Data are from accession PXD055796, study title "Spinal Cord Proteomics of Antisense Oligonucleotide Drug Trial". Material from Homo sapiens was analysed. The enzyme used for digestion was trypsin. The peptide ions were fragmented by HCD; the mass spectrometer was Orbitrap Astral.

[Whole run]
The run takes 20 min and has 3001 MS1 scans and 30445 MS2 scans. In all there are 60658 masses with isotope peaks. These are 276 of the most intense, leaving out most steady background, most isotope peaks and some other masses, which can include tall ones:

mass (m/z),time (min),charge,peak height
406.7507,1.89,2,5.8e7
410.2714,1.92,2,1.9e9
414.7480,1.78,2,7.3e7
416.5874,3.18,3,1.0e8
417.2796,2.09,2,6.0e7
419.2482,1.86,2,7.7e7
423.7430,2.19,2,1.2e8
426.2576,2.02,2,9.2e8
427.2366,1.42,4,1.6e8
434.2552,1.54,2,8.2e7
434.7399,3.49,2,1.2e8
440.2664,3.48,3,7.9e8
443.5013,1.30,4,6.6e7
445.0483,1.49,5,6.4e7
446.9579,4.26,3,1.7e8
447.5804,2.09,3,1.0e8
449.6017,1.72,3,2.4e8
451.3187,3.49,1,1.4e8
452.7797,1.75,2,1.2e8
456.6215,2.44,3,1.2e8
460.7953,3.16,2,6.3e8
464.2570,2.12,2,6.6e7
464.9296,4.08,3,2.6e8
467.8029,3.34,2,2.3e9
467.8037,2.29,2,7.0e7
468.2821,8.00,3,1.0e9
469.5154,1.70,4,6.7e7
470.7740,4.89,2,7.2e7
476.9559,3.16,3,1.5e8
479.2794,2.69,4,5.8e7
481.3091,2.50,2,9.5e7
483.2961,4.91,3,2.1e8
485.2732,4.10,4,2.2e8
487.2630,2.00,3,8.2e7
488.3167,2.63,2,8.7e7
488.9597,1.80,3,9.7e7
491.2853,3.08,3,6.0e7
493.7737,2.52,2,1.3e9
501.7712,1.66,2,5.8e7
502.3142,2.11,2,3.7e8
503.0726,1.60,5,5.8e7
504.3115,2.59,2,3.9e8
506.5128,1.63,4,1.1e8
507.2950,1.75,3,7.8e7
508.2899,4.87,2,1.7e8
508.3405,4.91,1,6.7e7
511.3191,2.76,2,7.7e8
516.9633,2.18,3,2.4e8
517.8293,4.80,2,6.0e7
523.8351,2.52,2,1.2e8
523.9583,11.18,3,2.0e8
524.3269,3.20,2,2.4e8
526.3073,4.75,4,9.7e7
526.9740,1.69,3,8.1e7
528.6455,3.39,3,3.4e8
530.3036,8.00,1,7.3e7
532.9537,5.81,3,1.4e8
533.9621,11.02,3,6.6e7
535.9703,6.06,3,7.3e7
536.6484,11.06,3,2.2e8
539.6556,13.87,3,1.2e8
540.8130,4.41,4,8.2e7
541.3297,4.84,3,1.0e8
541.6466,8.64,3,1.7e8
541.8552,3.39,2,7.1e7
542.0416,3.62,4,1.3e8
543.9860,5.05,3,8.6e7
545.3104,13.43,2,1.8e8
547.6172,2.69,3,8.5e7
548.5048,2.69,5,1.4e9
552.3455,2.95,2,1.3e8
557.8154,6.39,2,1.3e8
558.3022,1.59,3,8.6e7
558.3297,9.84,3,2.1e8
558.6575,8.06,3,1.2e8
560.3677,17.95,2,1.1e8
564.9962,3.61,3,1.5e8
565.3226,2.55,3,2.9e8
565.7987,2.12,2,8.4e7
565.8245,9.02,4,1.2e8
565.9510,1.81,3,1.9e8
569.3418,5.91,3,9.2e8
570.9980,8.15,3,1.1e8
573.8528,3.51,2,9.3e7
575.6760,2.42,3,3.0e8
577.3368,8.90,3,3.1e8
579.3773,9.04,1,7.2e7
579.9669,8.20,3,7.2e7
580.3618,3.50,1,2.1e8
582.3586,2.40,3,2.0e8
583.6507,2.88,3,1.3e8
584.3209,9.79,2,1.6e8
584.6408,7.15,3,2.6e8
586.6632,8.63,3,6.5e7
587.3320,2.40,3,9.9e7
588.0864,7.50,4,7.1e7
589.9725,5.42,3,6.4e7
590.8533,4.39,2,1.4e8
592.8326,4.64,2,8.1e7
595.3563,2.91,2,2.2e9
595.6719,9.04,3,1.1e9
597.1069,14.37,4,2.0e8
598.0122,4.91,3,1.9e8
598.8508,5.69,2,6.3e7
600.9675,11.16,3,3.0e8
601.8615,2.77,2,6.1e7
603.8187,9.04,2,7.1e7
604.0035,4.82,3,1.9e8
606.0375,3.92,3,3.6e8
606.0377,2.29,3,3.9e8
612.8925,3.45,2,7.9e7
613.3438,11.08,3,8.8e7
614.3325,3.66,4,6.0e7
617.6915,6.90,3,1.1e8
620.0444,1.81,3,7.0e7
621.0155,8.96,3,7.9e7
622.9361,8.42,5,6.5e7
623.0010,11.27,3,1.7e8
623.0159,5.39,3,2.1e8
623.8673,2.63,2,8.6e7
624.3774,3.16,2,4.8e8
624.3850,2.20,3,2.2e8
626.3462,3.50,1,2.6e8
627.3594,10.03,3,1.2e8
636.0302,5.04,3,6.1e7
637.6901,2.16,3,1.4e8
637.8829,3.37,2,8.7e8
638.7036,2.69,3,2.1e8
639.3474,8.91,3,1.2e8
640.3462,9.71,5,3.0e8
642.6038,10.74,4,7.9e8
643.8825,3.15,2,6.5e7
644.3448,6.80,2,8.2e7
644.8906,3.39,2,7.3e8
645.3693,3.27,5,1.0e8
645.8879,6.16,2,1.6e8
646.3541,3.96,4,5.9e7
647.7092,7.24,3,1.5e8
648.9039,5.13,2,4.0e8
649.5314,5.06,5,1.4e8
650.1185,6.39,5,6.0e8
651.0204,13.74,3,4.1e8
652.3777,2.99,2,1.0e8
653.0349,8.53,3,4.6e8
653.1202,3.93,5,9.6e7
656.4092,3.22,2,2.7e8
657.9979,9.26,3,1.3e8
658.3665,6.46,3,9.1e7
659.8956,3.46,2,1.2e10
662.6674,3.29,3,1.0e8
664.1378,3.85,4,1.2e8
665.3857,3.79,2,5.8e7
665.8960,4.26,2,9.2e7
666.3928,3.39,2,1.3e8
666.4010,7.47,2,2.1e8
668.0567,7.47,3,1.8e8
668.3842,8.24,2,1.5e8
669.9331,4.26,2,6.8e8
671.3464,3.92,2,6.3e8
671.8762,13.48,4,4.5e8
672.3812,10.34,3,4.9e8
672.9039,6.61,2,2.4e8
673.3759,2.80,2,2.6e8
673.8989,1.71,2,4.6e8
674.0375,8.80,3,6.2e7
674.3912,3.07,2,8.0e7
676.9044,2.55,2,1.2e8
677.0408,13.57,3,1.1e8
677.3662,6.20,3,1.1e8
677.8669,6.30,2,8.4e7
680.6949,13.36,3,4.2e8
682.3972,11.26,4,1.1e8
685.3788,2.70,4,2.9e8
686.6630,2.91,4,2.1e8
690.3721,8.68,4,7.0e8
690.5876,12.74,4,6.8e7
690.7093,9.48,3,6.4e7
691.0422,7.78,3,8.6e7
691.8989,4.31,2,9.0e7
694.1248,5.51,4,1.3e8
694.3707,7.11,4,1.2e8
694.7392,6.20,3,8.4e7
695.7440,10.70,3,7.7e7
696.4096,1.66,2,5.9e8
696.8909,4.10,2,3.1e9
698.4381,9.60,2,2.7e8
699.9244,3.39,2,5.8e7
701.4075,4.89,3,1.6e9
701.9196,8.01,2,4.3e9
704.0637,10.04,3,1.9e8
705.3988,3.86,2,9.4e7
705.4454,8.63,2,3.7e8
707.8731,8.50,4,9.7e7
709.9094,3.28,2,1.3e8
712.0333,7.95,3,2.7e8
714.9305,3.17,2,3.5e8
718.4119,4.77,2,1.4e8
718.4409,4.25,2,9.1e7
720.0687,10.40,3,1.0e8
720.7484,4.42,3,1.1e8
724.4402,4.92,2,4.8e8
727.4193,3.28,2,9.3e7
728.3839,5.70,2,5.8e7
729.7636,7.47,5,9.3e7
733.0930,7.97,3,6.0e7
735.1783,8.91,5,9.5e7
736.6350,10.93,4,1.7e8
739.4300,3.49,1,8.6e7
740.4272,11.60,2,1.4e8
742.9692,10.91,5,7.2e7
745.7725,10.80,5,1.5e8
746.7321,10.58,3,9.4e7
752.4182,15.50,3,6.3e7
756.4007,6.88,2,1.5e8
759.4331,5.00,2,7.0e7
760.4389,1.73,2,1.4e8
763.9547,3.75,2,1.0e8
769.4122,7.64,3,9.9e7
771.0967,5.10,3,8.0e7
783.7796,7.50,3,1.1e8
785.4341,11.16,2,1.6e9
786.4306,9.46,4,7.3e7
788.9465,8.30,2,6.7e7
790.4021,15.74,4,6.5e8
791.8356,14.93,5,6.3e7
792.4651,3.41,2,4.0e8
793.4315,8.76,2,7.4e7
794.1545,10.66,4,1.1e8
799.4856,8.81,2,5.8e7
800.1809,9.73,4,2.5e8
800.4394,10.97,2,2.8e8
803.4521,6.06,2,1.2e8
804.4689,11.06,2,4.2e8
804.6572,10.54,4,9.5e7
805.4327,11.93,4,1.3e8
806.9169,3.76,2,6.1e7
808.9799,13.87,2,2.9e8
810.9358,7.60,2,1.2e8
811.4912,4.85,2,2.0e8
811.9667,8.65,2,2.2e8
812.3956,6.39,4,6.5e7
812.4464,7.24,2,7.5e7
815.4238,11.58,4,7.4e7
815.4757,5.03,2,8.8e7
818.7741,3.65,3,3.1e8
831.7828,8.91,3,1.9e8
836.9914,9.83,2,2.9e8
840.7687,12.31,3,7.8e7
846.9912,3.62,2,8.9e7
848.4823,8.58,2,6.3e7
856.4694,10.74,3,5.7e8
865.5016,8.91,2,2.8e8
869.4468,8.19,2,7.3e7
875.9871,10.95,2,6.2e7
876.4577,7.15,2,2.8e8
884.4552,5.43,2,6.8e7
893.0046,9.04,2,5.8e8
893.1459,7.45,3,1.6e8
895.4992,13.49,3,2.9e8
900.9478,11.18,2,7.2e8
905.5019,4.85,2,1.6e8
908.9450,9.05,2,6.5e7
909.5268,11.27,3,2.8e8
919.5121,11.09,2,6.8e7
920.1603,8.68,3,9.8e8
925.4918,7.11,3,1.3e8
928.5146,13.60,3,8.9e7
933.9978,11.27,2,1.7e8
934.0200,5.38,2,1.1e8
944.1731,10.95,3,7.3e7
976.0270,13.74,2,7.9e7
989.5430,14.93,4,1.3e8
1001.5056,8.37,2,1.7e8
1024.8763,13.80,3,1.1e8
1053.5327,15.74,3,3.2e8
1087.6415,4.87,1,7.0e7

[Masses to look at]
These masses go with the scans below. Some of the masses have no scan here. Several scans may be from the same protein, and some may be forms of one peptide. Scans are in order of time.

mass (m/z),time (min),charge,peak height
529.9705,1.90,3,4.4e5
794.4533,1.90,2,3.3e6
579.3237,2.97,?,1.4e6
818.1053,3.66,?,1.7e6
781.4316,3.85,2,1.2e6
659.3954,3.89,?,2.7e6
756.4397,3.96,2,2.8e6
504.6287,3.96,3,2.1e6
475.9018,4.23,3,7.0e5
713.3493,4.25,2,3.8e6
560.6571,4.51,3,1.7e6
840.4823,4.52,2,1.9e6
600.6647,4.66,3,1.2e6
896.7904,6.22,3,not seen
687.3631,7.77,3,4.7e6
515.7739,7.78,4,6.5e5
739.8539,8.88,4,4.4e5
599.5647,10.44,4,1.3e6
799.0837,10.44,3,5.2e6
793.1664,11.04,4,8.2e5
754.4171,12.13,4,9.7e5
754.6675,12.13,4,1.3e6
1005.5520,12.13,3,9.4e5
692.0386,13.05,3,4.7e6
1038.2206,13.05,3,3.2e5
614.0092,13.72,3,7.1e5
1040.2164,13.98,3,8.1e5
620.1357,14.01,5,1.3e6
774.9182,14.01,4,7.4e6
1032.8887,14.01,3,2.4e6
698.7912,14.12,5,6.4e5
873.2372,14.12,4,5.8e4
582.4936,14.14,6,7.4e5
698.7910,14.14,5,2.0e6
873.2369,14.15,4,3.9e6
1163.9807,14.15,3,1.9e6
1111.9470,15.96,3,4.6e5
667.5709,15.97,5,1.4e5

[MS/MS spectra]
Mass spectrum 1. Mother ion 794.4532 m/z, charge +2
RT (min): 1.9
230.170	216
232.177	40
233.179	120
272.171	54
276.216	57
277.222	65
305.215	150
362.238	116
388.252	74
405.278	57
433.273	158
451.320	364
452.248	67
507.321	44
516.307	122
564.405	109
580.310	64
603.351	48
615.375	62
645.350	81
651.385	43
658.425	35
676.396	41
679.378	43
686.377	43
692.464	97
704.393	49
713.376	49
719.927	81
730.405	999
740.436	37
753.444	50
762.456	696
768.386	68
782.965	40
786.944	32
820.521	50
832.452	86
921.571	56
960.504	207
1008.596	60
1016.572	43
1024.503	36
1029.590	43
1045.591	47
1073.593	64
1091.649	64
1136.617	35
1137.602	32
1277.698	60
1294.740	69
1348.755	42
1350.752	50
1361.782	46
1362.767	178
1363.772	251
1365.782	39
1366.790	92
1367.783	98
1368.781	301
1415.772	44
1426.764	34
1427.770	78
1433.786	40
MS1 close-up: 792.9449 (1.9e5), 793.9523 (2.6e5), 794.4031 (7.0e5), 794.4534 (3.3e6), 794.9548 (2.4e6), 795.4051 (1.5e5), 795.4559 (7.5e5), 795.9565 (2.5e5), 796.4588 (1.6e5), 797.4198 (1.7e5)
Plausible peptides:
1. (tmtpro)-GAM(ox)STQQIK(tmtpro) 0.99
Protein: Alanine--tRNA ligase, cytoplasmic (AARS1, P49588)
Peak assignments: y1 451.320; y2 564.405; y3 692.464; y4 820.521; y5 921.571; y6 1008.596; b1 362.238; b2 433.273; b3 580.310; b5 768.386; b7 1024.503; b8 1137.602; b3-CH4SO 516.307; b5-CH4SO 704.393; b6-CH4SO 832.452; b7-CH4SO 960.504; b8-CH4SO 1073.593; a2 405.278; prec-CH4SO²⁺ 762.456; cleaved tag 305.215

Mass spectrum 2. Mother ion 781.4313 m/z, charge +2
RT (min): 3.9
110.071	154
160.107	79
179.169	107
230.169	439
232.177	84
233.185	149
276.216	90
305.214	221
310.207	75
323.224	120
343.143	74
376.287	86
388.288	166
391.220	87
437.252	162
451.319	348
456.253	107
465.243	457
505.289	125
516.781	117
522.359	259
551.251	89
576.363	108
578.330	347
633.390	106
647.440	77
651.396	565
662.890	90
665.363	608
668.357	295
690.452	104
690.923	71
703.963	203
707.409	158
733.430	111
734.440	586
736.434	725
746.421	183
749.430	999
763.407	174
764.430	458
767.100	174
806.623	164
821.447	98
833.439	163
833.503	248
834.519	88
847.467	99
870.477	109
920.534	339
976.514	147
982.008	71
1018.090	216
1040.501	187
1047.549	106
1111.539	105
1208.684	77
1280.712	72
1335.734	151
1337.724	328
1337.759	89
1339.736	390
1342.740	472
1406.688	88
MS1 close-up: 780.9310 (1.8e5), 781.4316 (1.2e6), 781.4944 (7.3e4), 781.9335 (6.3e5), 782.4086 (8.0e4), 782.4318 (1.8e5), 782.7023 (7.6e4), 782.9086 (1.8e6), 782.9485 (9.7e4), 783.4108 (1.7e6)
Plausible peptides:
1. (tmtpro)-C(cam)LSVM(ox)EAK(tmtpro) 0.99
Protein: Alanine--tRNA ligase, cytoplasmic (AARS1, P49588)
Peak assignments: y1 451.319; y2 522.359; y3 651.396; b1 465.243; b2 578.330; b3 665.363; b4 764.430; b6 1040.501; b7 1111.539; y3-H2O 633.390; y4-CH4SO 734.440; y5-CH4SO 833.503; y6-CH4SO 920.534; b4-H2O 746.421; b5-CH4SO 847.467; b7-CH4SO 1047.549; a1 437.252; a4 736.434; prec-CH4SO²⁺ 749.430; cleaved tag 305.214

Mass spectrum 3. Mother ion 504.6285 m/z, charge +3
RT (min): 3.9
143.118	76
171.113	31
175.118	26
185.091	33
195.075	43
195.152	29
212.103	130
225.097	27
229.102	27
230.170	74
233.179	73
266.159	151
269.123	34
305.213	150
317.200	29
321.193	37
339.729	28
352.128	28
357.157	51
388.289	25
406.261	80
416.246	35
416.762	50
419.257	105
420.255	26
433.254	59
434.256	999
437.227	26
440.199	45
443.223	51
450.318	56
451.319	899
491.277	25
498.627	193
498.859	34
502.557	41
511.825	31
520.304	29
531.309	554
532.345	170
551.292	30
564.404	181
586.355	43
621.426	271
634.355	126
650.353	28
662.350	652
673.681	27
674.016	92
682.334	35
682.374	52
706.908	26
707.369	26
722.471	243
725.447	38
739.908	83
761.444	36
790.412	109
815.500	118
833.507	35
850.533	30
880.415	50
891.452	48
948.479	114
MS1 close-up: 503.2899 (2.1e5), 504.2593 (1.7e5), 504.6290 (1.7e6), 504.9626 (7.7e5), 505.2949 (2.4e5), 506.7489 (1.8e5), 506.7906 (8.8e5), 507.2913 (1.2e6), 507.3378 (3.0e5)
Plausible peptides:
1. (tmtpro)-EPMQTGIK(tmtpro) 0.99
Protein: ATP synthase F(1) complex subunit alpha, mitochondrial (ATP5F1A, P25705)
Peak assignments: y1 451.319; y2 564.404; y3 621.426; y4 722.471; y5 850.533; b1 434.256; b2 531.309; b3 662.350; b4 790.412; b5 891.452; b6 948.479; y5-NH3 833.507; y5-H2O²⁺ 416.762; a1 406.261; a3 634.355; prec-H2O³⁺ 498.627; internal-GI-CO 143.118; internal-GI 171.113; internal-PM 229.102; internal-PMQ 357.157; cleaved tag 305.213

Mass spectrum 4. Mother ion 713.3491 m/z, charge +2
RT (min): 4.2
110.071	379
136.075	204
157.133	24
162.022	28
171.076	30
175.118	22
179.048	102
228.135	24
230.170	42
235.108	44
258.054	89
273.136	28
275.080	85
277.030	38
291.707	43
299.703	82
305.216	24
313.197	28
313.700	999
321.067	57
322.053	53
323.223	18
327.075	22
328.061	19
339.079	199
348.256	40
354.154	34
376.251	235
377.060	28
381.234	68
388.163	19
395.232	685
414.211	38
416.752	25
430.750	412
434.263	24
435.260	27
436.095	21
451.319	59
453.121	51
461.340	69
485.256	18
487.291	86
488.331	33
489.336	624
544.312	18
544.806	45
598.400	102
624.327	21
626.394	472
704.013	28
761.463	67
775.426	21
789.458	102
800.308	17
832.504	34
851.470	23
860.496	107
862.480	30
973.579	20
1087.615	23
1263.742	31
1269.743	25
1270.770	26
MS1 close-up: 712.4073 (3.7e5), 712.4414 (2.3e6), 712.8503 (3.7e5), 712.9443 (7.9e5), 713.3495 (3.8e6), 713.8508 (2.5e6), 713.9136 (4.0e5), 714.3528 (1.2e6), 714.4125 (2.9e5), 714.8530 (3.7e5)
Plausible peptides:
1. (tmtpro)-AIHYALNC(cam)C(cam) 0.99
Protein: CD9 antigen (CD9, P21926)
Peak assignments: y1 179.048; y2 339.079; y3 453.121; y6 800.308; b1 376.251; b2 489.336; b3 626.394; b4 789.458; b4²⁺ 395.232; b5 860.496; b5²⁺ 430.750; b6 973.579; b6²⁺ 487.291; b7 1087.615; b7²⁺ 544.312; b8²⁺ 624.327; y2-H2O 321.067; y3-NH3 436.095; a1 348.256; a2 461.340; a3 598.400; a4 761.463; a5 832.504; internal-LN 228.135; internal-YA 235.108; internal-NC(cam) 275.080; internal-LNC(cam) 388.163; internal-IHY 414.211; imm H 110.071; imm Y 136.075; cleaved tag 305.216

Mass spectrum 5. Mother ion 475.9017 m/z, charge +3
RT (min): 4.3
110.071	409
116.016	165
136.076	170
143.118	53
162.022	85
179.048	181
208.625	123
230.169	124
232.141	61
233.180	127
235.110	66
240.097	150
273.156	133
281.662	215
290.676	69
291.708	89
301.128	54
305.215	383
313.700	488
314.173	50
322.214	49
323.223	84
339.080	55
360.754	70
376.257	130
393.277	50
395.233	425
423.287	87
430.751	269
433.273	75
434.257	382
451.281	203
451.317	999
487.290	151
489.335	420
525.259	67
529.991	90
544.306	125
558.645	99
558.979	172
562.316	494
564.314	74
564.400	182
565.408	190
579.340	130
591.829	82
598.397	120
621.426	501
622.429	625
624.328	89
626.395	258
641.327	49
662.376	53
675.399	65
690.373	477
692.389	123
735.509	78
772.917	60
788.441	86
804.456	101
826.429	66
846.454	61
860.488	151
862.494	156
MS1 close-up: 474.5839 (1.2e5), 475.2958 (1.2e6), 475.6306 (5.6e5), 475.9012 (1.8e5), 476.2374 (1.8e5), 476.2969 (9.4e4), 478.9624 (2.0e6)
Same neutral mass as scan 4, in a different charge state and at about the same time. Recurring here: scan 4's b4²⁺, b5, b5²⁺, b6²⁺, b7²⁺, b8²⁺, y1 and y2.
Plausible peptides:
1. (tmtpro)-AIHYALNC(cam)C(cam) 0.99
Protein: CD9 antigen (CD9, P21926)
Peak assignments: y1 179.048; y2 339.080; b1 376.257; b2 489.335; b3 626.395; b3²⁺ 313.700; b4²⁺ 395.233; b5 860.488; b5²⁺ 430.751; b6²⁺ 487.290; b7²⁺ 544.306; b8²⁺ 624.328; a3 598.397; imm H 110.071; imm Y 136.076; cleaved tag 305.215

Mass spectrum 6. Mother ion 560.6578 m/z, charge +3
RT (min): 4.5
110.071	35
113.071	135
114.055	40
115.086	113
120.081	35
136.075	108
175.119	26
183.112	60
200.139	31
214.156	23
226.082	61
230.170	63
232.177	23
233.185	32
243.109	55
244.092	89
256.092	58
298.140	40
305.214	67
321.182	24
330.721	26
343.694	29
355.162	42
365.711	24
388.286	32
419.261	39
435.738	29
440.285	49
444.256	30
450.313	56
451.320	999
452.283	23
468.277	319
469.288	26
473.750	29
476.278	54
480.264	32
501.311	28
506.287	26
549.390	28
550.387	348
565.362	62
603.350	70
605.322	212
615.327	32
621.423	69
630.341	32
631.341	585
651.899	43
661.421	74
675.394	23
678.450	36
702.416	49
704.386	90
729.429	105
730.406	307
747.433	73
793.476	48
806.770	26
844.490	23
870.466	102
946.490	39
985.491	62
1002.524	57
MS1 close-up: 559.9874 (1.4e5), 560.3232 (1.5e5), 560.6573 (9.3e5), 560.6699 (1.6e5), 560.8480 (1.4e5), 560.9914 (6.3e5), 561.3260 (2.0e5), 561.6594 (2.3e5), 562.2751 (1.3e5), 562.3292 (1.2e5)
Plausible peptides:
1. (tmtpro)-YYVR(cit)DQVK(tmtpro) 0.90
Protein: SEC14-like protein 2 (SEC14L2, O76054)
Peak assignments: y1 451.320; y2 550.387; y3 678.450; y4 793.476; b1 468.277; b2 631.341; b3 730.406; b4²⁺ 444.256; b5 1002.524; b7²⁺ 615.327; y3-NH3 661.421; b4-NH3 870.466; b4-NH3²⁺ 435.738; b5-NH3 985.491; a1 440.285; a2 603.350; a3 702.416; internal-DQ 244.092; imm Y 136.075; cleaved tag 305.214

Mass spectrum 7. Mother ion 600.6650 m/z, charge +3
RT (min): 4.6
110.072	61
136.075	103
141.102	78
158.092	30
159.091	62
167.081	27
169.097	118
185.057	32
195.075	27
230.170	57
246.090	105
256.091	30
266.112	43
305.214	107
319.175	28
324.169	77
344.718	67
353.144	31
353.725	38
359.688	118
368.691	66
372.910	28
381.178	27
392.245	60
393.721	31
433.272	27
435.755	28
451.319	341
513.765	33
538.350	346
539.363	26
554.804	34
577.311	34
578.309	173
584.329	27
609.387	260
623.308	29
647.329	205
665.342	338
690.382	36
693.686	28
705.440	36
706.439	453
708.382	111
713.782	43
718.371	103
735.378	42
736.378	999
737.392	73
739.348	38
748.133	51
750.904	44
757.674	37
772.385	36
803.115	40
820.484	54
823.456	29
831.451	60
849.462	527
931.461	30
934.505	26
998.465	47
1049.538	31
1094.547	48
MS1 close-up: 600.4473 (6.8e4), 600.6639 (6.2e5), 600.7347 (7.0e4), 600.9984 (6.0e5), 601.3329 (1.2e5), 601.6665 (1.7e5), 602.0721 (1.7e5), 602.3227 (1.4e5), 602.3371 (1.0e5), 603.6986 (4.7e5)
Plausible peptides:
1. (tmtpro)-SADSAIMNPASK(tmtpro) 0.99
Protein: Clathrin heavy chain 1 (CLTC, Q00610)
Peak assignments: y1 451.319; y2 538.350; y3 609.387; y4 706.439; y4²⁺ 353.725; y5 820.484; b1 392.245; b3 578.309; b4 665.342; b5 736.378; b6 849.462; b8 1094.547; y4-H2O²⁺ 344.718; y6-NH3 934.505; b4-H2O 647.329; b5-H2O 718.371; b6-H2O 831.451; a5 708.382; internal-PA-CO 141.102; internal-PA 169.097; internal-MN 246.090; cleaved tag 305.214

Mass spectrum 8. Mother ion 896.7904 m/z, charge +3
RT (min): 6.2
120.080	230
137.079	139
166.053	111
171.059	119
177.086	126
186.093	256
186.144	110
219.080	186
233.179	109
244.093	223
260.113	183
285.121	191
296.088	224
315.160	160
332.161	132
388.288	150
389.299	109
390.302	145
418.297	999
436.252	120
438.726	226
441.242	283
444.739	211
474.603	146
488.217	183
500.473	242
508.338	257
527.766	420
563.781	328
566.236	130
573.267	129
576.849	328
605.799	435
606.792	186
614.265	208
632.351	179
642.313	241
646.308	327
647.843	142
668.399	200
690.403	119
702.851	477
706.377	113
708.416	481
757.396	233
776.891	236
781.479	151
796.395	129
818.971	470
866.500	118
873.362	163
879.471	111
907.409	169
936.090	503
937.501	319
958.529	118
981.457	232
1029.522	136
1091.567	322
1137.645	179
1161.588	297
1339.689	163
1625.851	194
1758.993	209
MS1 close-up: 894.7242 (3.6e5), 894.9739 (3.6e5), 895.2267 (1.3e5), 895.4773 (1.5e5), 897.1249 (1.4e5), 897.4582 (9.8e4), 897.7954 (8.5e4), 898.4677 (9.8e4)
Plausible peptides:
1. (tmtpro)-MHSPQTSAM(ox)LFTVDNEAGK(tmtpro) 0.90
Protein: Alanine--tRNA ligase, cytoplasmic (AARS1, P49588)
Peak assignments: y2 508.338; y4 708.416; y6 937.501; b1 436.252; b4 757.396; b9²⁺ 646.308; b10²⁺ 702.851; y4-H2O 690.403; b8-H2O²⁺ 563.781; a3 632.351; internal-AM(ox)L 332.161; imm F 120.080

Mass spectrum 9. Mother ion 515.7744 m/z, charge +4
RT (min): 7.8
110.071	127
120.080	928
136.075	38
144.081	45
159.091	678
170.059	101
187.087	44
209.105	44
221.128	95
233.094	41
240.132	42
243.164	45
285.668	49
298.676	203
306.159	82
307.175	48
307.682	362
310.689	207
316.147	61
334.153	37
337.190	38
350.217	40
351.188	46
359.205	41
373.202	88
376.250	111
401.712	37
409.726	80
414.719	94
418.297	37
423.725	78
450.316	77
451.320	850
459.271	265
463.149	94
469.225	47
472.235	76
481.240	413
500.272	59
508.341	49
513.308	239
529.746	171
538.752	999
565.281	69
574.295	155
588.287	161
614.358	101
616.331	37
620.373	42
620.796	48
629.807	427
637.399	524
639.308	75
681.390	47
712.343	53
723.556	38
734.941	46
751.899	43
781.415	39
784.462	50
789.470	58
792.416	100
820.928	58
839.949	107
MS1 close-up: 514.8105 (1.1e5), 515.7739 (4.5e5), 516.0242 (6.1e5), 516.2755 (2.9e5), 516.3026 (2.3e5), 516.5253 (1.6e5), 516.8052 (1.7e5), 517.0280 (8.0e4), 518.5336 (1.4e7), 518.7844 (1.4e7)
Plausible peptides:
1. (tmtpro)-AHTMTDDVTFWK(tmtpro) 0.99
Protein: Clathrin heavy chain 1 (CLTC, Q00610)
Peak assignments: y1 451.320; y2 637.399; y3 784.462; b1 376.250; b2 513.308; b3 614.358; b3²⁺ 307.682; b4²⁺ 373.202; b5²⁺ 423.725; b6²⁺ 481.240; b7²⁺ 538.752; b8²⁺ 588.287; b10²⁺ 712.343; y2-NH3 620.373; y2-NH3²⁺ 310.689; b3-H2O²⁺ 298.676; b5-H2O²⁺ 414.719; b6-H2O²⁺ 472.235; b7-H2O²⁺ 529.746; b9-H2O²⁺ 629.807; internal-TM 233.094; internal-FW-CO 306.159; internal-DVT 316.147; internal-FW 334.153; internal-MTDD 463.149; imm H 110.071; imm F 120.080; imm W 159.091

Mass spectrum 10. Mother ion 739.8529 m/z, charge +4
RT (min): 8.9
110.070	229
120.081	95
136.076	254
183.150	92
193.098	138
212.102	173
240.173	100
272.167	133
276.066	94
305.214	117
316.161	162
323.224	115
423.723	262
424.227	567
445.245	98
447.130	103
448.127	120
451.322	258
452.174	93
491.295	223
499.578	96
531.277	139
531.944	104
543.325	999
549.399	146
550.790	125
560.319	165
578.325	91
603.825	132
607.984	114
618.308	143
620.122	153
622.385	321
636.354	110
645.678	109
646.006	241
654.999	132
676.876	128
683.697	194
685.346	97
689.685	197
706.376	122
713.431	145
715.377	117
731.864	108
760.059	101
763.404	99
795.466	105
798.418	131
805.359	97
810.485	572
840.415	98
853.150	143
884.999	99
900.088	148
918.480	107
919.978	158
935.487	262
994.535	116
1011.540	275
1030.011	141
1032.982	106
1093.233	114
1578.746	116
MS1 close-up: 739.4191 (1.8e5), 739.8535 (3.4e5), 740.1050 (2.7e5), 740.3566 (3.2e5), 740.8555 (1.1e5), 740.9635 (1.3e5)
Plausible peptides:
1. (tmtpro)-WSGQTAIC(cam)DNGAGYC(cam)SNPGIPIGTR 0.90
Protein: Complement factor B (CFB, P00751)
Peak assignments: y5 543.325; y5²⁺ 272.167; y7 713.431; y8 810.485; y14²⁺ 731.864; b1 491.295; b2 578.325; b4 763.404; b6 935.487; y3-NH3 316.161; y10-NH3 994.535; b2-H2O 560.319; internal-C(cam)DNG 447.130; imm Y 136.076; cleaved tag 305.214

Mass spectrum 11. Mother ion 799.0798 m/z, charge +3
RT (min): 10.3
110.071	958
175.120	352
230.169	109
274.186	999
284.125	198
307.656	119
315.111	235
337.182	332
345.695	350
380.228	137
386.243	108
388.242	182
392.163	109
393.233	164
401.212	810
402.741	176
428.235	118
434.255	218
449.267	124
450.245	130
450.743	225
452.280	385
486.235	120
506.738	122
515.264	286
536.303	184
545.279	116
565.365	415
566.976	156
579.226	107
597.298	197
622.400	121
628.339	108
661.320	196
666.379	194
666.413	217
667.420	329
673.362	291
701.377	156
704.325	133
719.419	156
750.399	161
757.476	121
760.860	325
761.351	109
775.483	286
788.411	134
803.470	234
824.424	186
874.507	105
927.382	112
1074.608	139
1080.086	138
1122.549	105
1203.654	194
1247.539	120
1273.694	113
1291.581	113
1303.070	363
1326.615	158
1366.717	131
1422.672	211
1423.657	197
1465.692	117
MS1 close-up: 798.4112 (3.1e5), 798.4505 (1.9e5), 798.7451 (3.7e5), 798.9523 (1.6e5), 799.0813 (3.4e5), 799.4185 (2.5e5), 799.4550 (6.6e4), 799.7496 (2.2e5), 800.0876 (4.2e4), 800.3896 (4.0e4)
Plausible peptides:
1. (tmtpro)-GSSHQVEYEILFPGC(cam)VLR 0.90
Protein: SEC14-like protein 2 (SEC14L2, O76054) (or a close relative)
Peak assignments: y1 175.120; y6 701.377; y9 1074.608; y10 1203.654; y11 1366.717; b2 449.267; b3 536.303; b4 673.362; b4²⁺ 337.182; b5²⁺ 401.212; b6²⁺ 450.743; b7²⁺ 515.264; b9²⁺ 661.320; internal-PGC(cam) 315.111; imm H 110.071

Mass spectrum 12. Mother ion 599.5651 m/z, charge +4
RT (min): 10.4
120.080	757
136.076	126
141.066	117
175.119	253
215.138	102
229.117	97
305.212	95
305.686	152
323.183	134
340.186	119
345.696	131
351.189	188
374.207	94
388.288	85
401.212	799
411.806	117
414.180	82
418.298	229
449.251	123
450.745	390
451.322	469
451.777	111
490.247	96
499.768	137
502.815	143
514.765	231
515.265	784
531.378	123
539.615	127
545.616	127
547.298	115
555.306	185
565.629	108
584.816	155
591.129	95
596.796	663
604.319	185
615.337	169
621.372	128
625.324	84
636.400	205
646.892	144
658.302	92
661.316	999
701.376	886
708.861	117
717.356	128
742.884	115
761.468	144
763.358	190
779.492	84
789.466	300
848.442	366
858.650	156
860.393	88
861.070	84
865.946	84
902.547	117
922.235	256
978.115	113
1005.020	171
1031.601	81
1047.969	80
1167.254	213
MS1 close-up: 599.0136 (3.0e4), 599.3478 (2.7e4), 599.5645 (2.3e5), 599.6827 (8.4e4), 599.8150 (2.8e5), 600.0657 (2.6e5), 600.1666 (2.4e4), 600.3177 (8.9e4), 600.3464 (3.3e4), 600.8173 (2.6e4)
The same neutral mass as scan 11, at another charge and at about the same time. Recurring here: that scan's b5²⁺, b6²⁺, b7²⁺, b9²⁺, y1 and y6.
Plausible peptides:
1. (tmtpro)-GSSHQVEYEILFPGC(cam)VLR 0.99
Protein: SEC14-like protein 2 (SEC14L2, O76054) (or a close relative)
Peak assignments: y1 175.119; y4 547.298; y5 604.319; y6 701.376; y6²⁺ 351.189; y7 848.442; b5²⁺ 401.212; b6²⁺ 450.745; b7²⁺ 515.265; b8²⁺ 596.796; b9²⁺ 661.316; b10-H2O²⁺ 708.861; internal-VE 229.117; internal-PGC(cam)V 414.180; imm F 120.080; imm Y 136.076; cleaved tag 305.212

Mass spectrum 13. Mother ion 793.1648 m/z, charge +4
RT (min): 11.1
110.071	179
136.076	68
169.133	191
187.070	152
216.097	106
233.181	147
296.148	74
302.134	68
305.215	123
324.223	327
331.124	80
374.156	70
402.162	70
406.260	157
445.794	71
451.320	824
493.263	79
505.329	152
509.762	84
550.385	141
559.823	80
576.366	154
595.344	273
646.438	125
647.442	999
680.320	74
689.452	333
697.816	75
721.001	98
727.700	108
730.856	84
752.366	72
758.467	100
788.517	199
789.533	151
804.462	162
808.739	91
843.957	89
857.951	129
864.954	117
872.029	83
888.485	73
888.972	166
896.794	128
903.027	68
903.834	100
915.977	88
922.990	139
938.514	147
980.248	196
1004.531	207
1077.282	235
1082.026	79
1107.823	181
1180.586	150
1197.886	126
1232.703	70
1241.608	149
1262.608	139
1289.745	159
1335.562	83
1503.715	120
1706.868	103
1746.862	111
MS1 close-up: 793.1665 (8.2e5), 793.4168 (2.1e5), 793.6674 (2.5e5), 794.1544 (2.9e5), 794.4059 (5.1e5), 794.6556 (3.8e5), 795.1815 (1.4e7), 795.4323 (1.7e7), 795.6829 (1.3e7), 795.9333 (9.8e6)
Plausible peptides:
1. (tmtpro)-TVALVTDNAVYHWSMEGESQPVK(tmtpro) 0.90
Protein: Clathrin heavy chain 1 (CLTC, Q00610)
Peak assignments: y1 451.320; y2 550.385; y3 647.442; y3²⁺ 324.223; b1 406.260; b2 505.329; b3 576.366; b4 689.452; b5 788.517; y4-NH3 758.467; b14-NH3²⁺ 922.990; internal-TDN 331.124; internal-TDNA 402.162; imm H 110.071; imm Y 136.076; cleaved tag 305.215

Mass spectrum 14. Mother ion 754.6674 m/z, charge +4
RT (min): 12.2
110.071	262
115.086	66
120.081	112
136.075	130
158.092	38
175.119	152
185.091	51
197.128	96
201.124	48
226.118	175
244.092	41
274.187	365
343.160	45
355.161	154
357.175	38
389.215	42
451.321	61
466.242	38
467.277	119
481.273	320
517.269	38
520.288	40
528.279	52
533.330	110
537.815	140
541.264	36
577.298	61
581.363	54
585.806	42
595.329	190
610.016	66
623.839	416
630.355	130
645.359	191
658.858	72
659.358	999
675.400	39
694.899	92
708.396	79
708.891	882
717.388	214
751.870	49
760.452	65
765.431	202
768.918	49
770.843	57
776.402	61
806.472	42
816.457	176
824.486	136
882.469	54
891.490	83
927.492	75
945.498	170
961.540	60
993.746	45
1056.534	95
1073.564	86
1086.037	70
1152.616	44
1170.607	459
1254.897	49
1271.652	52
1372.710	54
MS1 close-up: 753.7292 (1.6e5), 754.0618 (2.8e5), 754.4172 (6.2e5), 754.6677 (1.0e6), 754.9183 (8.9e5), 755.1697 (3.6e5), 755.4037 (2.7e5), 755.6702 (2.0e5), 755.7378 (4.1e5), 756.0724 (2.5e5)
Plausible peptides:
1. (tmtpro)-YLATAHIDGAVIITTPQEVSLQDVR as its M+1 isotope 0.99
Protein: Cytosolic Fe-S cluster assembly factor NUBP1 (NUBP1, P53384)
Peak assignments: y1 175.119; y2 274.187; y3 389.215; y4 517.269; y5 630.355; y6 717.388; y7 816.457; y8 945.498; y9 1073.564; y10 1170.607; y10²⁺ 585.806; y11 1271.652; y12 1372.710; b2 581.363; b5 824.486; b6 961.540; b6²⁺ 481.273; b7²⁺ 537.815; b8²⁺ 595.329; b9²⁺ 623.839; b10²⁺ 659.358; b11²⁺ 708.891; b12²⁺ 765.431; y1-NH3 158.092; y8-H2O 927.492; y9-NH3 1056.534; y9-H2O²⁺ 528.279; y10-NH3²⁺ 577.298; b5-H2O 806.472; internal-SL 201.124; internal-PQ 226.118; internal-QD 244.092; internal-QDV 343.160; internal-PQE 355.161; internal-QEV 357.175; internal-PQEVS 541.264; imm H 110.071; imm Y 136.075

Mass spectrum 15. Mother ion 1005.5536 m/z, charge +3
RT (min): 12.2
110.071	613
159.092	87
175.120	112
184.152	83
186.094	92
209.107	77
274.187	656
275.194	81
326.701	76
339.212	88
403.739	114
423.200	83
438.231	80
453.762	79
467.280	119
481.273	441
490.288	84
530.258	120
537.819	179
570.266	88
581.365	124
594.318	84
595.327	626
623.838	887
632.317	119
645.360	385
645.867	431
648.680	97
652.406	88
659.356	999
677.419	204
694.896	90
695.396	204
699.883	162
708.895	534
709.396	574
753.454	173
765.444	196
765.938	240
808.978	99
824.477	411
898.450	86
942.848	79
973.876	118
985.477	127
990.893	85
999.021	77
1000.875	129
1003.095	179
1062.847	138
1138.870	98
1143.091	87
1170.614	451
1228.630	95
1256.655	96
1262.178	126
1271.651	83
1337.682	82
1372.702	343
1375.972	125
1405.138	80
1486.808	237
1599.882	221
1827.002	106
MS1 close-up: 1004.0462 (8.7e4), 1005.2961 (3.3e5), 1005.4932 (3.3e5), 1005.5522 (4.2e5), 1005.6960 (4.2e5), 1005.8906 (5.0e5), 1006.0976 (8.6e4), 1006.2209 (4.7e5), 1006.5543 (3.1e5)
Plausible peptides:
1. (tmtpro)-YLATAHIDGAVIITTPQEVSLQDVR 0.99
Protein: Cytosolic Fe-S cluster assembly factor NUBP1 (NUBP1, P53384)
Peak assignments: y1 175.120; y2 274.187; y10 1170.614; y11 1271.651; y12 1372.702; b2 581.365; b3 652.406; b4 753.454; b5 824.477; b6²⁺ 481.273; b7²⁺ 537.819; b8²⁺ 595.327; b9²⁺ 623.838; b10²⁺ 659.356; b11²⁺ 708.895; b12²⁺ 765.444; b11-H2O²⁺ 699.883; b15-H2O 1827.002; internal-HIDG 423.200; imm H 110.071; b11²⁺ M+1 709.396

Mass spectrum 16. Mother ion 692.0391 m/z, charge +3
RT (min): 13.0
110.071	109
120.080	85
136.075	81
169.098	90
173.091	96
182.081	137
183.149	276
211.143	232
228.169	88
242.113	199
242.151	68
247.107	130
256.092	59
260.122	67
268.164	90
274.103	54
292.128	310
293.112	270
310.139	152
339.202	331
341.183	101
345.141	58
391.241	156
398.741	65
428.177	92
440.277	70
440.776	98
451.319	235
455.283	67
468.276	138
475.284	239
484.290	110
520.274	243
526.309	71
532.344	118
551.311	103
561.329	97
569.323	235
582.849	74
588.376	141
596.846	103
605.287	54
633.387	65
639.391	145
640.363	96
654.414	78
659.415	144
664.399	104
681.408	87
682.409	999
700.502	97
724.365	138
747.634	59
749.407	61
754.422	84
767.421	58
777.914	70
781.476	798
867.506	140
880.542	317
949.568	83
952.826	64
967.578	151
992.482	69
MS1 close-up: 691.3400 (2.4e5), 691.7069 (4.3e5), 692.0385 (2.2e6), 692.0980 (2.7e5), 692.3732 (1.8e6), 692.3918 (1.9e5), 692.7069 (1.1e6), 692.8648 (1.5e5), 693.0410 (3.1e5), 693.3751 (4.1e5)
Plausible peptides:
1. (tmtpro)-YTIVVSATASDAAPLQY 0.99
Protein: ATP synthase F(1) complex subunit alpha, mitochondrial (ATP5F1A, P25705)
Peak assignments: y1 182.081; y2 310.139; y4 520.274; b1 468.276; b2 569.323; b3 682.409; b4 781.476; b5 880.542; b6 967.578; y2-H2O 292.128; y2-NH3 293.112; b2-H2O 551.311; b3-H2O 664.399; b6-H2O 949.568; a1 440.277; a3 654.414; internal-AP 169.098; internal-AT 173.091; internal-PL-CO 183.149; internal-PL 211.143; internal-SAT-H2O 242.113; internal-LQ 242.151; internal-ASD-H2O 256.092; internal-SAT 260.122; internal-ASD 274.103; internal-PLQ 339.202; internal-ASDA 345.141; imm Y 136.075

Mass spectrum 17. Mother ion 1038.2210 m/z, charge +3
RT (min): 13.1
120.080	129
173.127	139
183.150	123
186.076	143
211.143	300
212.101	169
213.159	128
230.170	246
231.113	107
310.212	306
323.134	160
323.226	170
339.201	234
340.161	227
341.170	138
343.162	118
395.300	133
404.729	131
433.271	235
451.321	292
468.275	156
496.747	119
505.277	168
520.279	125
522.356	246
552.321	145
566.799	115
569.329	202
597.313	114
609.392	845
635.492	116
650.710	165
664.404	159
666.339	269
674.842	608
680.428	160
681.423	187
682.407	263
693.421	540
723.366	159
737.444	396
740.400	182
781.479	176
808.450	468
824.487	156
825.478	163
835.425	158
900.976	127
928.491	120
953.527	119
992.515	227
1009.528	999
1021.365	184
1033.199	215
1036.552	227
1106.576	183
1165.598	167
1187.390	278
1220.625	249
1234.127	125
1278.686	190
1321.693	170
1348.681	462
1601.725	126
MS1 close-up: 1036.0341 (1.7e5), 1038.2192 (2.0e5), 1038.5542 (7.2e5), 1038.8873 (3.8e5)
Plausible peptides:
1. (tmtpro)-QFIDSNPNQPLVILEM(ox)ESGASAK(tmtpro) 0.99
Protein: Alanine--tRNA ligase, cytoplasmic (AARS1, P49588)
Peak assignments: y1 451.321; y2 522.356; y3 609.392; y4 680.428; y5 737.444; y6 824.487; y7 953.527; b1 433.271; b3 693.421; b4 808.450; b6 1009.528; b7 1106.576; b8 1220.625; b9 1348.681; y9-CH4SO 1165.598; y10-CH4SO 1278.686; b6-NH3 992.515; internal-PLV 310.212; internal-QPL 339.201; internal-PNQ 340.161; imm F 120.080

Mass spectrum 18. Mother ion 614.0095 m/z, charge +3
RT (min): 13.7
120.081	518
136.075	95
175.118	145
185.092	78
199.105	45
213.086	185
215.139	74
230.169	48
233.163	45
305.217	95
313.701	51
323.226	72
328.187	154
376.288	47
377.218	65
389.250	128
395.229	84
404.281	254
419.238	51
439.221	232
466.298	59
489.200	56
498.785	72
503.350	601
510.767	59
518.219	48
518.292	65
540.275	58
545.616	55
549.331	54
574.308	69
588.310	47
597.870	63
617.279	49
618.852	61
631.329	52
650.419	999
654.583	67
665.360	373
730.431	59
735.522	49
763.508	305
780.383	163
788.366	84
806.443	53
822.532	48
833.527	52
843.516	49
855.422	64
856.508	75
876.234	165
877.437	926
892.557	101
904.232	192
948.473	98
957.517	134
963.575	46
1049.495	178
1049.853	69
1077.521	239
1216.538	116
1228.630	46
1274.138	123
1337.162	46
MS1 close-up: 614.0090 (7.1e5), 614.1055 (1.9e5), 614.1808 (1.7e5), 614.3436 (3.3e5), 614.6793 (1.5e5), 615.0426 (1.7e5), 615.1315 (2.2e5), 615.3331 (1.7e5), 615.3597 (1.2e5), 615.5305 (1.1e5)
Plausible peptides:
1. (tmtpro)-VVFIEAPDFETLR 0.99
Protein: MAGUK p55 subfamily member 2 (MPP2, Q14168)
Peak assignments: y1 175.118; y3 389.250; y4 518.292; y5 665.360; y6 780.383; y7 877.437; y7²⁺ 439.221; y8 948.473; y9 1077.521; b1 404.281; b2 503.350; b3 650.419; b4 763.508; b6 963.575; a1 376.288; internal-PD-CO 185.092; internal-PD 213.086; internal-TL 215.139; internal-PDFE 489.200; imm F 120.081

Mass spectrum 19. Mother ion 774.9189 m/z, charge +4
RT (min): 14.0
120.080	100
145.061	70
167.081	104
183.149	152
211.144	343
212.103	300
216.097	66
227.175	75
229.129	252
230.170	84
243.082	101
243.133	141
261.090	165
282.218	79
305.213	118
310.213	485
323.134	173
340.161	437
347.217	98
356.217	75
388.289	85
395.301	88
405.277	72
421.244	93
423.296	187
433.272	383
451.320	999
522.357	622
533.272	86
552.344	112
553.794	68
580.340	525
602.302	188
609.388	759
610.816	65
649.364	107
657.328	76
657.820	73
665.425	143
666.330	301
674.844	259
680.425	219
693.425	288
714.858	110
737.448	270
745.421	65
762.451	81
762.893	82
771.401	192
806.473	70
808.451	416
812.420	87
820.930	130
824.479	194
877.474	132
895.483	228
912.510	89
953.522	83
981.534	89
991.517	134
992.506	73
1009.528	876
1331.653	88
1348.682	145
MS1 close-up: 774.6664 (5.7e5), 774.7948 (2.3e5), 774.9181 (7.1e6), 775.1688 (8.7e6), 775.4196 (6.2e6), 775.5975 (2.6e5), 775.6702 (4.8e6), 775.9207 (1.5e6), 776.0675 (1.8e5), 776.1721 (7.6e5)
Compared with scan 17, the neutral mass is about 15.99 Da lighter. Shared peaks include scan 17's b9, y1, y2, y3, y4, y5, y6 and y7.
Plausible peptides:
1. (tmtpro)-QFIDSNPNQPLVILEMESGASAK(tmtpro) 0.99
Protein: Alanine--tRNA ligase, cytoplasmic (AARS1, P49588)
Peak assignments: y1 451.320; y2 522.357; y3 609.388; y4 680.425; y5 737.448; y6 824.479; y7 953.522; b1 433.272; b2 580.340; b3 693.425; b4 808.451; b5 895.483; b6 1009.528; b9 1348.682; y6-H2O 806.473; b5-H2O 877.474; b6-H2O 991.517; b6-NH3 992.506; b9-NH3 1331.653; a1 405.277; a2 552.344; a3 665.425; a6 981.534; internal-SG 145.061; internal-PL-CO 183.149; internal-PL 211.144; internal-NP 212.103; internal-SGA 216.097; internal-IL 227.175; internal-LE 243.133; internal-EM 261.090; internal-PLV 310.213; internal-PNQ 340.161; internal-ILE 356.217; internal-PLVI 423.296; internal-PNQPLV 649.364; imm F 120.080; cleaved tag 305.213

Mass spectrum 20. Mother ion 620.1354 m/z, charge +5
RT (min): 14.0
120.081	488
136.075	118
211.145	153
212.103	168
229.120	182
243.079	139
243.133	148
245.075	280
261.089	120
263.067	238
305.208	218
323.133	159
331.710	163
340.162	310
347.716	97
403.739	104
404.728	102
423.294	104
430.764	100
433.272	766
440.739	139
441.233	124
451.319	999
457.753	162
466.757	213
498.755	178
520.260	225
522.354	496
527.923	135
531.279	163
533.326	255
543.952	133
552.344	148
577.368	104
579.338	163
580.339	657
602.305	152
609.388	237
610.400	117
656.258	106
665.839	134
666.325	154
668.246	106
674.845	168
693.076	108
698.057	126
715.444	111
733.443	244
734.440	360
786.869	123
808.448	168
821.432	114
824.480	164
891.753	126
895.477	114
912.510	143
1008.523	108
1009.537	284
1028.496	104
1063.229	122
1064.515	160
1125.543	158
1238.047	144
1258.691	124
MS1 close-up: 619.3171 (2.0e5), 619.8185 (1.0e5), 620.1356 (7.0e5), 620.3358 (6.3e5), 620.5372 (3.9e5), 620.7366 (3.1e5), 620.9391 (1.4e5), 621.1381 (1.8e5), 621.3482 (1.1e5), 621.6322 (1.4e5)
Same neutral mass as scan 19, in a different charge state and at about the same time. Recurring here: scan 19's b2, b4, b5, b6, y1, y2, y3 and y6.
Plausible peptides:
1. (tmtpro)-QFIDSNPNQPLVILEMESGASAK(tmtpro) 0.90
Protein: Alanine--tRNA ligase, cytoplasmic (AARS1, P49588)
Peak assignments: y1 451.319; y2 522.354; y3 609.388; y6 824.480; b1 433.272; b2 580.339; b4 808.448; b5 895.477; b6 1009.537; y4-H2O²⁺ 331.710; y6-H2O²⁺ 403.739; a2 552.344; internal-PNQ 340.162; internal-PLVI 423.294; imm F 120.081

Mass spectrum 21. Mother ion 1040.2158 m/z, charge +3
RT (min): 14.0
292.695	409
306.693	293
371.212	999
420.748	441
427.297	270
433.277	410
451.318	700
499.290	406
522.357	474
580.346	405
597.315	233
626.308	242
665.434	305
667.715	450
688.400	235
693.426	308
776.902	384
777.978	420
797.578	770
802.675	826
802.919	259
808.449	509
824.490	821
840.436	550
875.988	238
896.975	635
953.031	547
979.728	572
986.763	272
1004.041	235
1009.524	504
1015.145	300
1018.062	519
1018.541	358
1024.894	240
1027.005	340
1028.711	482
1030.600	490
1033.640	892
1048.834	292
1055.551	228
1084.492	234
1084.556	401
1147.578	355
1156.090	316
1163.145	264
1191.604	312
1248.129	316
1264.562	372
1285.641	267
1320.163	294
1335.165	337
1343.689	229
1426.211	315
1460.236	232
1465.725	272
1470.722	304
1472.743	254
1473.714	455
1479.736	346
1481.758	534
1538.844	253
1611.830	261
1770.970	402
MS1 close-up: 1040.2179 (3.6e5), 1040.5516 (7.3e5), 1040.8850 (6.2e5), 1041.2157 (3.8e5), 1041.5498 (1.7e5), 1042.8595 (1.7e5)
Plausible peptides:
1. (tmtpro)-QFIDSNPNQPLVILEMESGASAK(tmtpro), carrying a sodium ion in place of a proton (+21.982 Da) at an undetermined site 0.40
Protein: Alanine--tRNA ligase, cytoplasmic (AARS1, P49588), if the peptide is right
Peak assignments: y1 451.318; y2 522.357; y6 824.490; y8 1084.556; y17²⁺ 1055.551; y19²⁺ 1156.090; y22²⁺ 1343.689; b1 433.277; b2 580.346; b3 693.426; b4 808.449; b6 1009.524; b13 1770.970; y19-NH3²⁺ 1147.578; y22-NH3²⁺ 1335.165; a3 665.434

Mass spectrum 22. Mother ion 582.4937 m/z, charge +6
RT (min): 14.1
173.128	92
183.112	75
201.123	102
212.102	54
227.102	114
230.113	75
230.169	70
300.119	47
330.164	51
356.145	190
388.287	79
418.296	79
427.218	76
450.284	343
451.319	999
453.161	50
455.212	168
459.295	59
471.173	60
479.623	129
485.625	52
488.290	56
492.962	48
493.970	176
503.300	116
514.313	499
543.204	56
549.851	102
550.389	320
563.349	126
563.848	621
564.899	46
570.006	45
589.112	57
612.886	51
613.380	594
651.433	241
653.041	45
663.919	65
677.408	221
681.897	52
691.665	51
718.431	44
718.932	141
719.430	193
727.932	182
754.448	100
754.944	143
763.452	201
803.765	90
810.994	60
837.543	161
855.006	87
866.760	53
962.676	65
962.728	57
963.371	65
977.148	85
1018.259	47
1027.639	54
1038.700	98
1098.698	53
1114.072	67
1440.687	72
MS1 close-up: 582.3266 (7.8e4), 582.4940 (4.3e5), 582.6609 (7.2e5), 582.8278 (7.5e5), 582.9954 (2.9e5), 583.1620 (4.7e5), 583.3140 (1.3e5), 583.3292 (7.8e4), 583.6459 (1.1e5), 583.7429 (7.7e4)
Plausible peptides:
1. (tmtpro)-RPLIDQVVQTALSETQDPEEVSVTVK(tmtpro) 0.90
Protein: Clathrin heavy chain 1 (CLTC, Q00610)
Peak assignments: y1 451.319; y2 550.389; y3 651.433; b5²⁺ 450.284; b6²⁺ 514.313; b7²⁺ 563.848; b8²⁺ 613.380; b9²⁺ 677.408; b10²⁺ 727.932; b11²⁺ 763.452; b10-H2O²⁺ 718.932; b11-H2O²⁺ 754.448; b11-NH3²⁺ 754.944; b12-H2O²⁺ 810.994; internal-LS-CO 173.128; internal-LS-H2O 183.112; internal-LS 201.123; internal-QT-H2O 212.102; internal-PE 227.102; internal-QT 230.113; internal-LSE 330.164; internal-PEE 356.145; internal-PEEV 455.212; internal-DPEE 471.173; b10-H2O²⁺ M+1 719.430

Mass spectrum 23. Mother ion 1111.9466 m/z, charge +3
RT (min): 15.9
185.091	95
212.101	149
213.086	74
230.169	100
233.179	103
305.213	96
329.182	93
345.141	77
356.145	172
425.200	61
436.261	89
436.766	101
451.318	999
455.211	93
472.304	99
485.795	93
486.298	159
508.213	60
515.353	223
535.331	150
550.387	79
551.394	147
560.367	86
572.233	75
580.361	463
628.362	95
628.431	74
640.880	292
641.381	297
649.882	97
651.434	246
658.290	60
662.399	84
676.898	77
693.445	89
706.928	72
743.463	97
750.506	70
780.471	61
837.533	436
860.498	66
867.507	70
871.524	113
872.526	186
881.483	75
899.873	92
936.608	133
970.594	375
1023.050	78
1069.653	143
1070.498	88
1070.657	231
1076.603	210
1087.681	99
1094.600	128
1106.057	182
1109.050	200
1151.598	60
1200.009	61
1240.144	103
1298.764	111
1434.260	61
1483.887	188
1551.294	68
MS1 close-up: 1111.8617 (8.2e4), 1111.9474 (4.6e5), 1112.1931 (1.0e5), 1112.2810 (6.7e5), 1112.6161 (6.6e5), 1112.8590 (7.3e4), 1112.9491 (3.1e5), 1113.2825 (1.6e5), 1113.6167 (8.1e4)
Against scan 22, the neutral mass is about 156.10 Da lighter. Shared peaks include that scan's y1, y2 and y3.
Plausible peptides:
1. (tmtpro)-PLIDQVVQTALSETQDPEEVSVTVK(tmtpro) 0.99
Protein: Clathrin heavy chain 1 (CLTC, Q00610)
Peak assignments: y1 451.318; y2 550.387; y3 651.434; y4 750.506; y5 837.533; y6 936.608; b2 515.353; b3 628.431; b4 743.463; b5 871.524; b6 970.594; b7 1069.653; b9 1298.764; internal-VQT 329.182; internal-TQD 345.141; internal-PEE 356.145; internal-PEEV 455.211; cleaved tag 305.213

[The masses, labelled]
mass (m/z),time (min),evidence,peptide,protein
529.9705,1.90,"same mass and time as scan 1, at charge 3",(tmtpro)-GAM(ox)STQQIK(tmtpro),AARS1
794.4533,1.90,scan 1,(tmtpro)-GAM(ox)STQQIK(tmtpro),AARS1
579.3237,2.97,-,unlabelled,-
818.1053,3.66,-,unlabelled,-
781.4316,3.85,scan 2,(tmtpro)-C(cam)LSVM(ox)EAK(tmtpro),AARS1
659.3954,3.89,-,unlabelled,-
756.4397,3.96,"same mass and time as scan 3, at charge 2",(tmtpro)-EPMQTGIK(tmtpro),ATP5F1A
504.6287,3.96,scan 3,(tmtpro)-EPMQTGIK(tmtpro),ATP5F1A
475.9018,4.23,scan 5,(tmtpro)-AIHYALNC(cam)C(cam),CD9
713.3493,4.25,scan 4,(tmtpro)-AIHYALNC(cam)C(cam),CD9
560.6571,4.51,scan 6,(tmtpro)-YYVR(cit)DQVK(tmtpro),SEC14L2
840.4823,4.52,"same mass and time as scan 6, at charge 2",(tmtpro)-YYVR(cit)DQVK(tmtpro),SEC14L2
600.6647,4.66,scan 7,(tmtpro)-SADSAIMNPASK(tmtpro),CLTC
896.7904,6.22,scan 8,(tmtpro)-MHSPQTSAM(ox)LFTVDNEAGK(tmtpro),AARS1
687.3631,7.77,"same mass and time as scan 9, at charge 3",(tmtpro)-AHTMTDDVTFWK(tmtpro),CLTC
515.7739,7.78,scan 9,(tmtpro)-AHTMTDDVTFWK(tmtpro),CLTC
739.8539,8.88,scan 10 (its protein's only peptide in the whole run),(tmtpro)-WSGQTAIC(cam)DNGAGYC(cam)SNPGIPIGTR,CFB (rests on one peptide)
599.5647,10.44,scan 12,(tmtpro)-GSSHQVEYEILFPGC(cam)VLR,SEC14L2 (or a close relative)
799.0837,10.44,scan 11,(tmtpro)-GSSHQVEYEILFPGC(cam)VLR,SEC14L2 (or a close relative)
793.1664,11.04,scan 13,(tmtpro)-TVALVTDNAVYHWSMEGESQPVK(tmtpro),CLTC
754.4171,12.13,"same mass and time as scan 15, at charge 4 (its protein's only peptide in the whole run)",(tmtpro)-YLATAHIDGAVIITTPQEVSLQDVR,NUBP1 (rests on one peptide)
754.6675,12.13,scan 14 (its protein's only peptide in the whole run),(tmtpro)-YLATAHIDGAVIITTPQEVSLQDVR as its M+1 isotope,NUBP1 (rests on one peptide)
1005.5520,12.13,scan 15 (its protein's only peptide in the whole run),(tmtpro)-YLATAHIDGAVIITTPQEVSLQDVR,NUBP1 (rests on one peptide)
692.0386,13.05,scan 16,(tmtpro)-YTIVVSATASDAAPLQY,ATP5F1A
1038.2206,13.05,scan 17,(tmtpro)-QFIDSNPNQPLVILEM(ox)ESGASAK(tmtpro),AARS1
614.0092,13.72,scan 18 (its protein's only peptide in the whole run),(tmtpro)-VVFIEAPDFETLR,MPP2 (rests on one peptide)
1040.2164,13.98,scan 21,"(tmtpro)-QFIDSNPNQPLVILEMESGASAK(tmtpro) plus a sodium ion in place of a proton (+21.982 Da), site not determined (only a guess)","AARS1, if the peptide is right"
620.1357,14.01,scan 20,(tmtpro)-QFIDSNPNQPLVILEMESGASAK(tmtpro),AARS1
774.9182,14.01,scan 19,(tmtpro)-QFIDSNPNQPLVILEMESGASAK(tmtpro),AARS1
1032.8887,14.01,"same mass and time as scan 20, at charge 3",(tmtpro)-QFIDSNPNQPLVILEMESGASAK(tmtpro),AARS1
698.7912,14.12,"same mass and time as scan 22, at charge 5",(tmtpro)-RPLIDQVVQTALSETQDPEEVSVTVK(tmtpro),CLTC
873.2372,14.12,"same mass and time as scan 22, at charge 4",(tmtpro)-RPLIDQVVQTALSETQDPEEVSVTVK(tmtpro),CLTC
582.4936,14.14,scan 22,(tmtpro)-RPLIDQVVQTALSETQDPEEVSVTVK(tmtpro),CLTC
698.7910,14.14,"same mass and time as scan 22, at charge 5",(tmtpro)-RPLIDQVVQTALSETQDPEEVSVTVK(tmtpro),CLTC
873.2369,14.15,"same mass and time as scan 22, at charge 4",(tmtpro)-RPLIDQVVQTALSETQDPEEVSVTVK(tmtpro),CLTC
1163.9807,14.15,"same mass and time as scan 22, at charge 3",(tmtpro)-RPLIDQVVQTALSETQDPEEVSVTVK(tmtpro),CLTC
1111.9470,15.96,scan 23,(tmtpro)-PLIDQVVQTALSETQDPEEVSVTVK(tmtpro),CLTC
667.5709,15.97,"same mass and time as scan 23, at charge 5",(tmtpro)-PLIDQVVQTALSETQDPEEVSVTVK(tmtpro),CLTC

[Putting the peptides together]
- Scans 1, 2, 8, 17, 19 and 20: 4 peptides of Alanine--tRNA ligase, cytoplasmic (AARS1, P49588). These scans cover residues 642-650, 773-780, 847-869 and 880-898 of its 968 residues. Scan 21 may belong here too.
- Scans 3 and 16: 2 peptides of ATP synthase F(1) complex subunit alpha, mitochondrial (ATP5F1A, P25705). These scans cover residues 187-194 and 271-287 of its 553 residues.
- Scans 6, 11 and 12: 2 peptides of SEC14-like protein 2 (SEC14L2, O76054). These scans cover residues 268-275 and 287-304 of its 403 residues. 1 of the peptides could also come from a close relative.
- Scans 7, 9, 13, 22 and 23: 5 peptides of Clathrin heavy chain 1 (CLTC, Q00610). These scans cover residues 67-78, 101-112, 118-140 and 968-993 of its 1675 residues.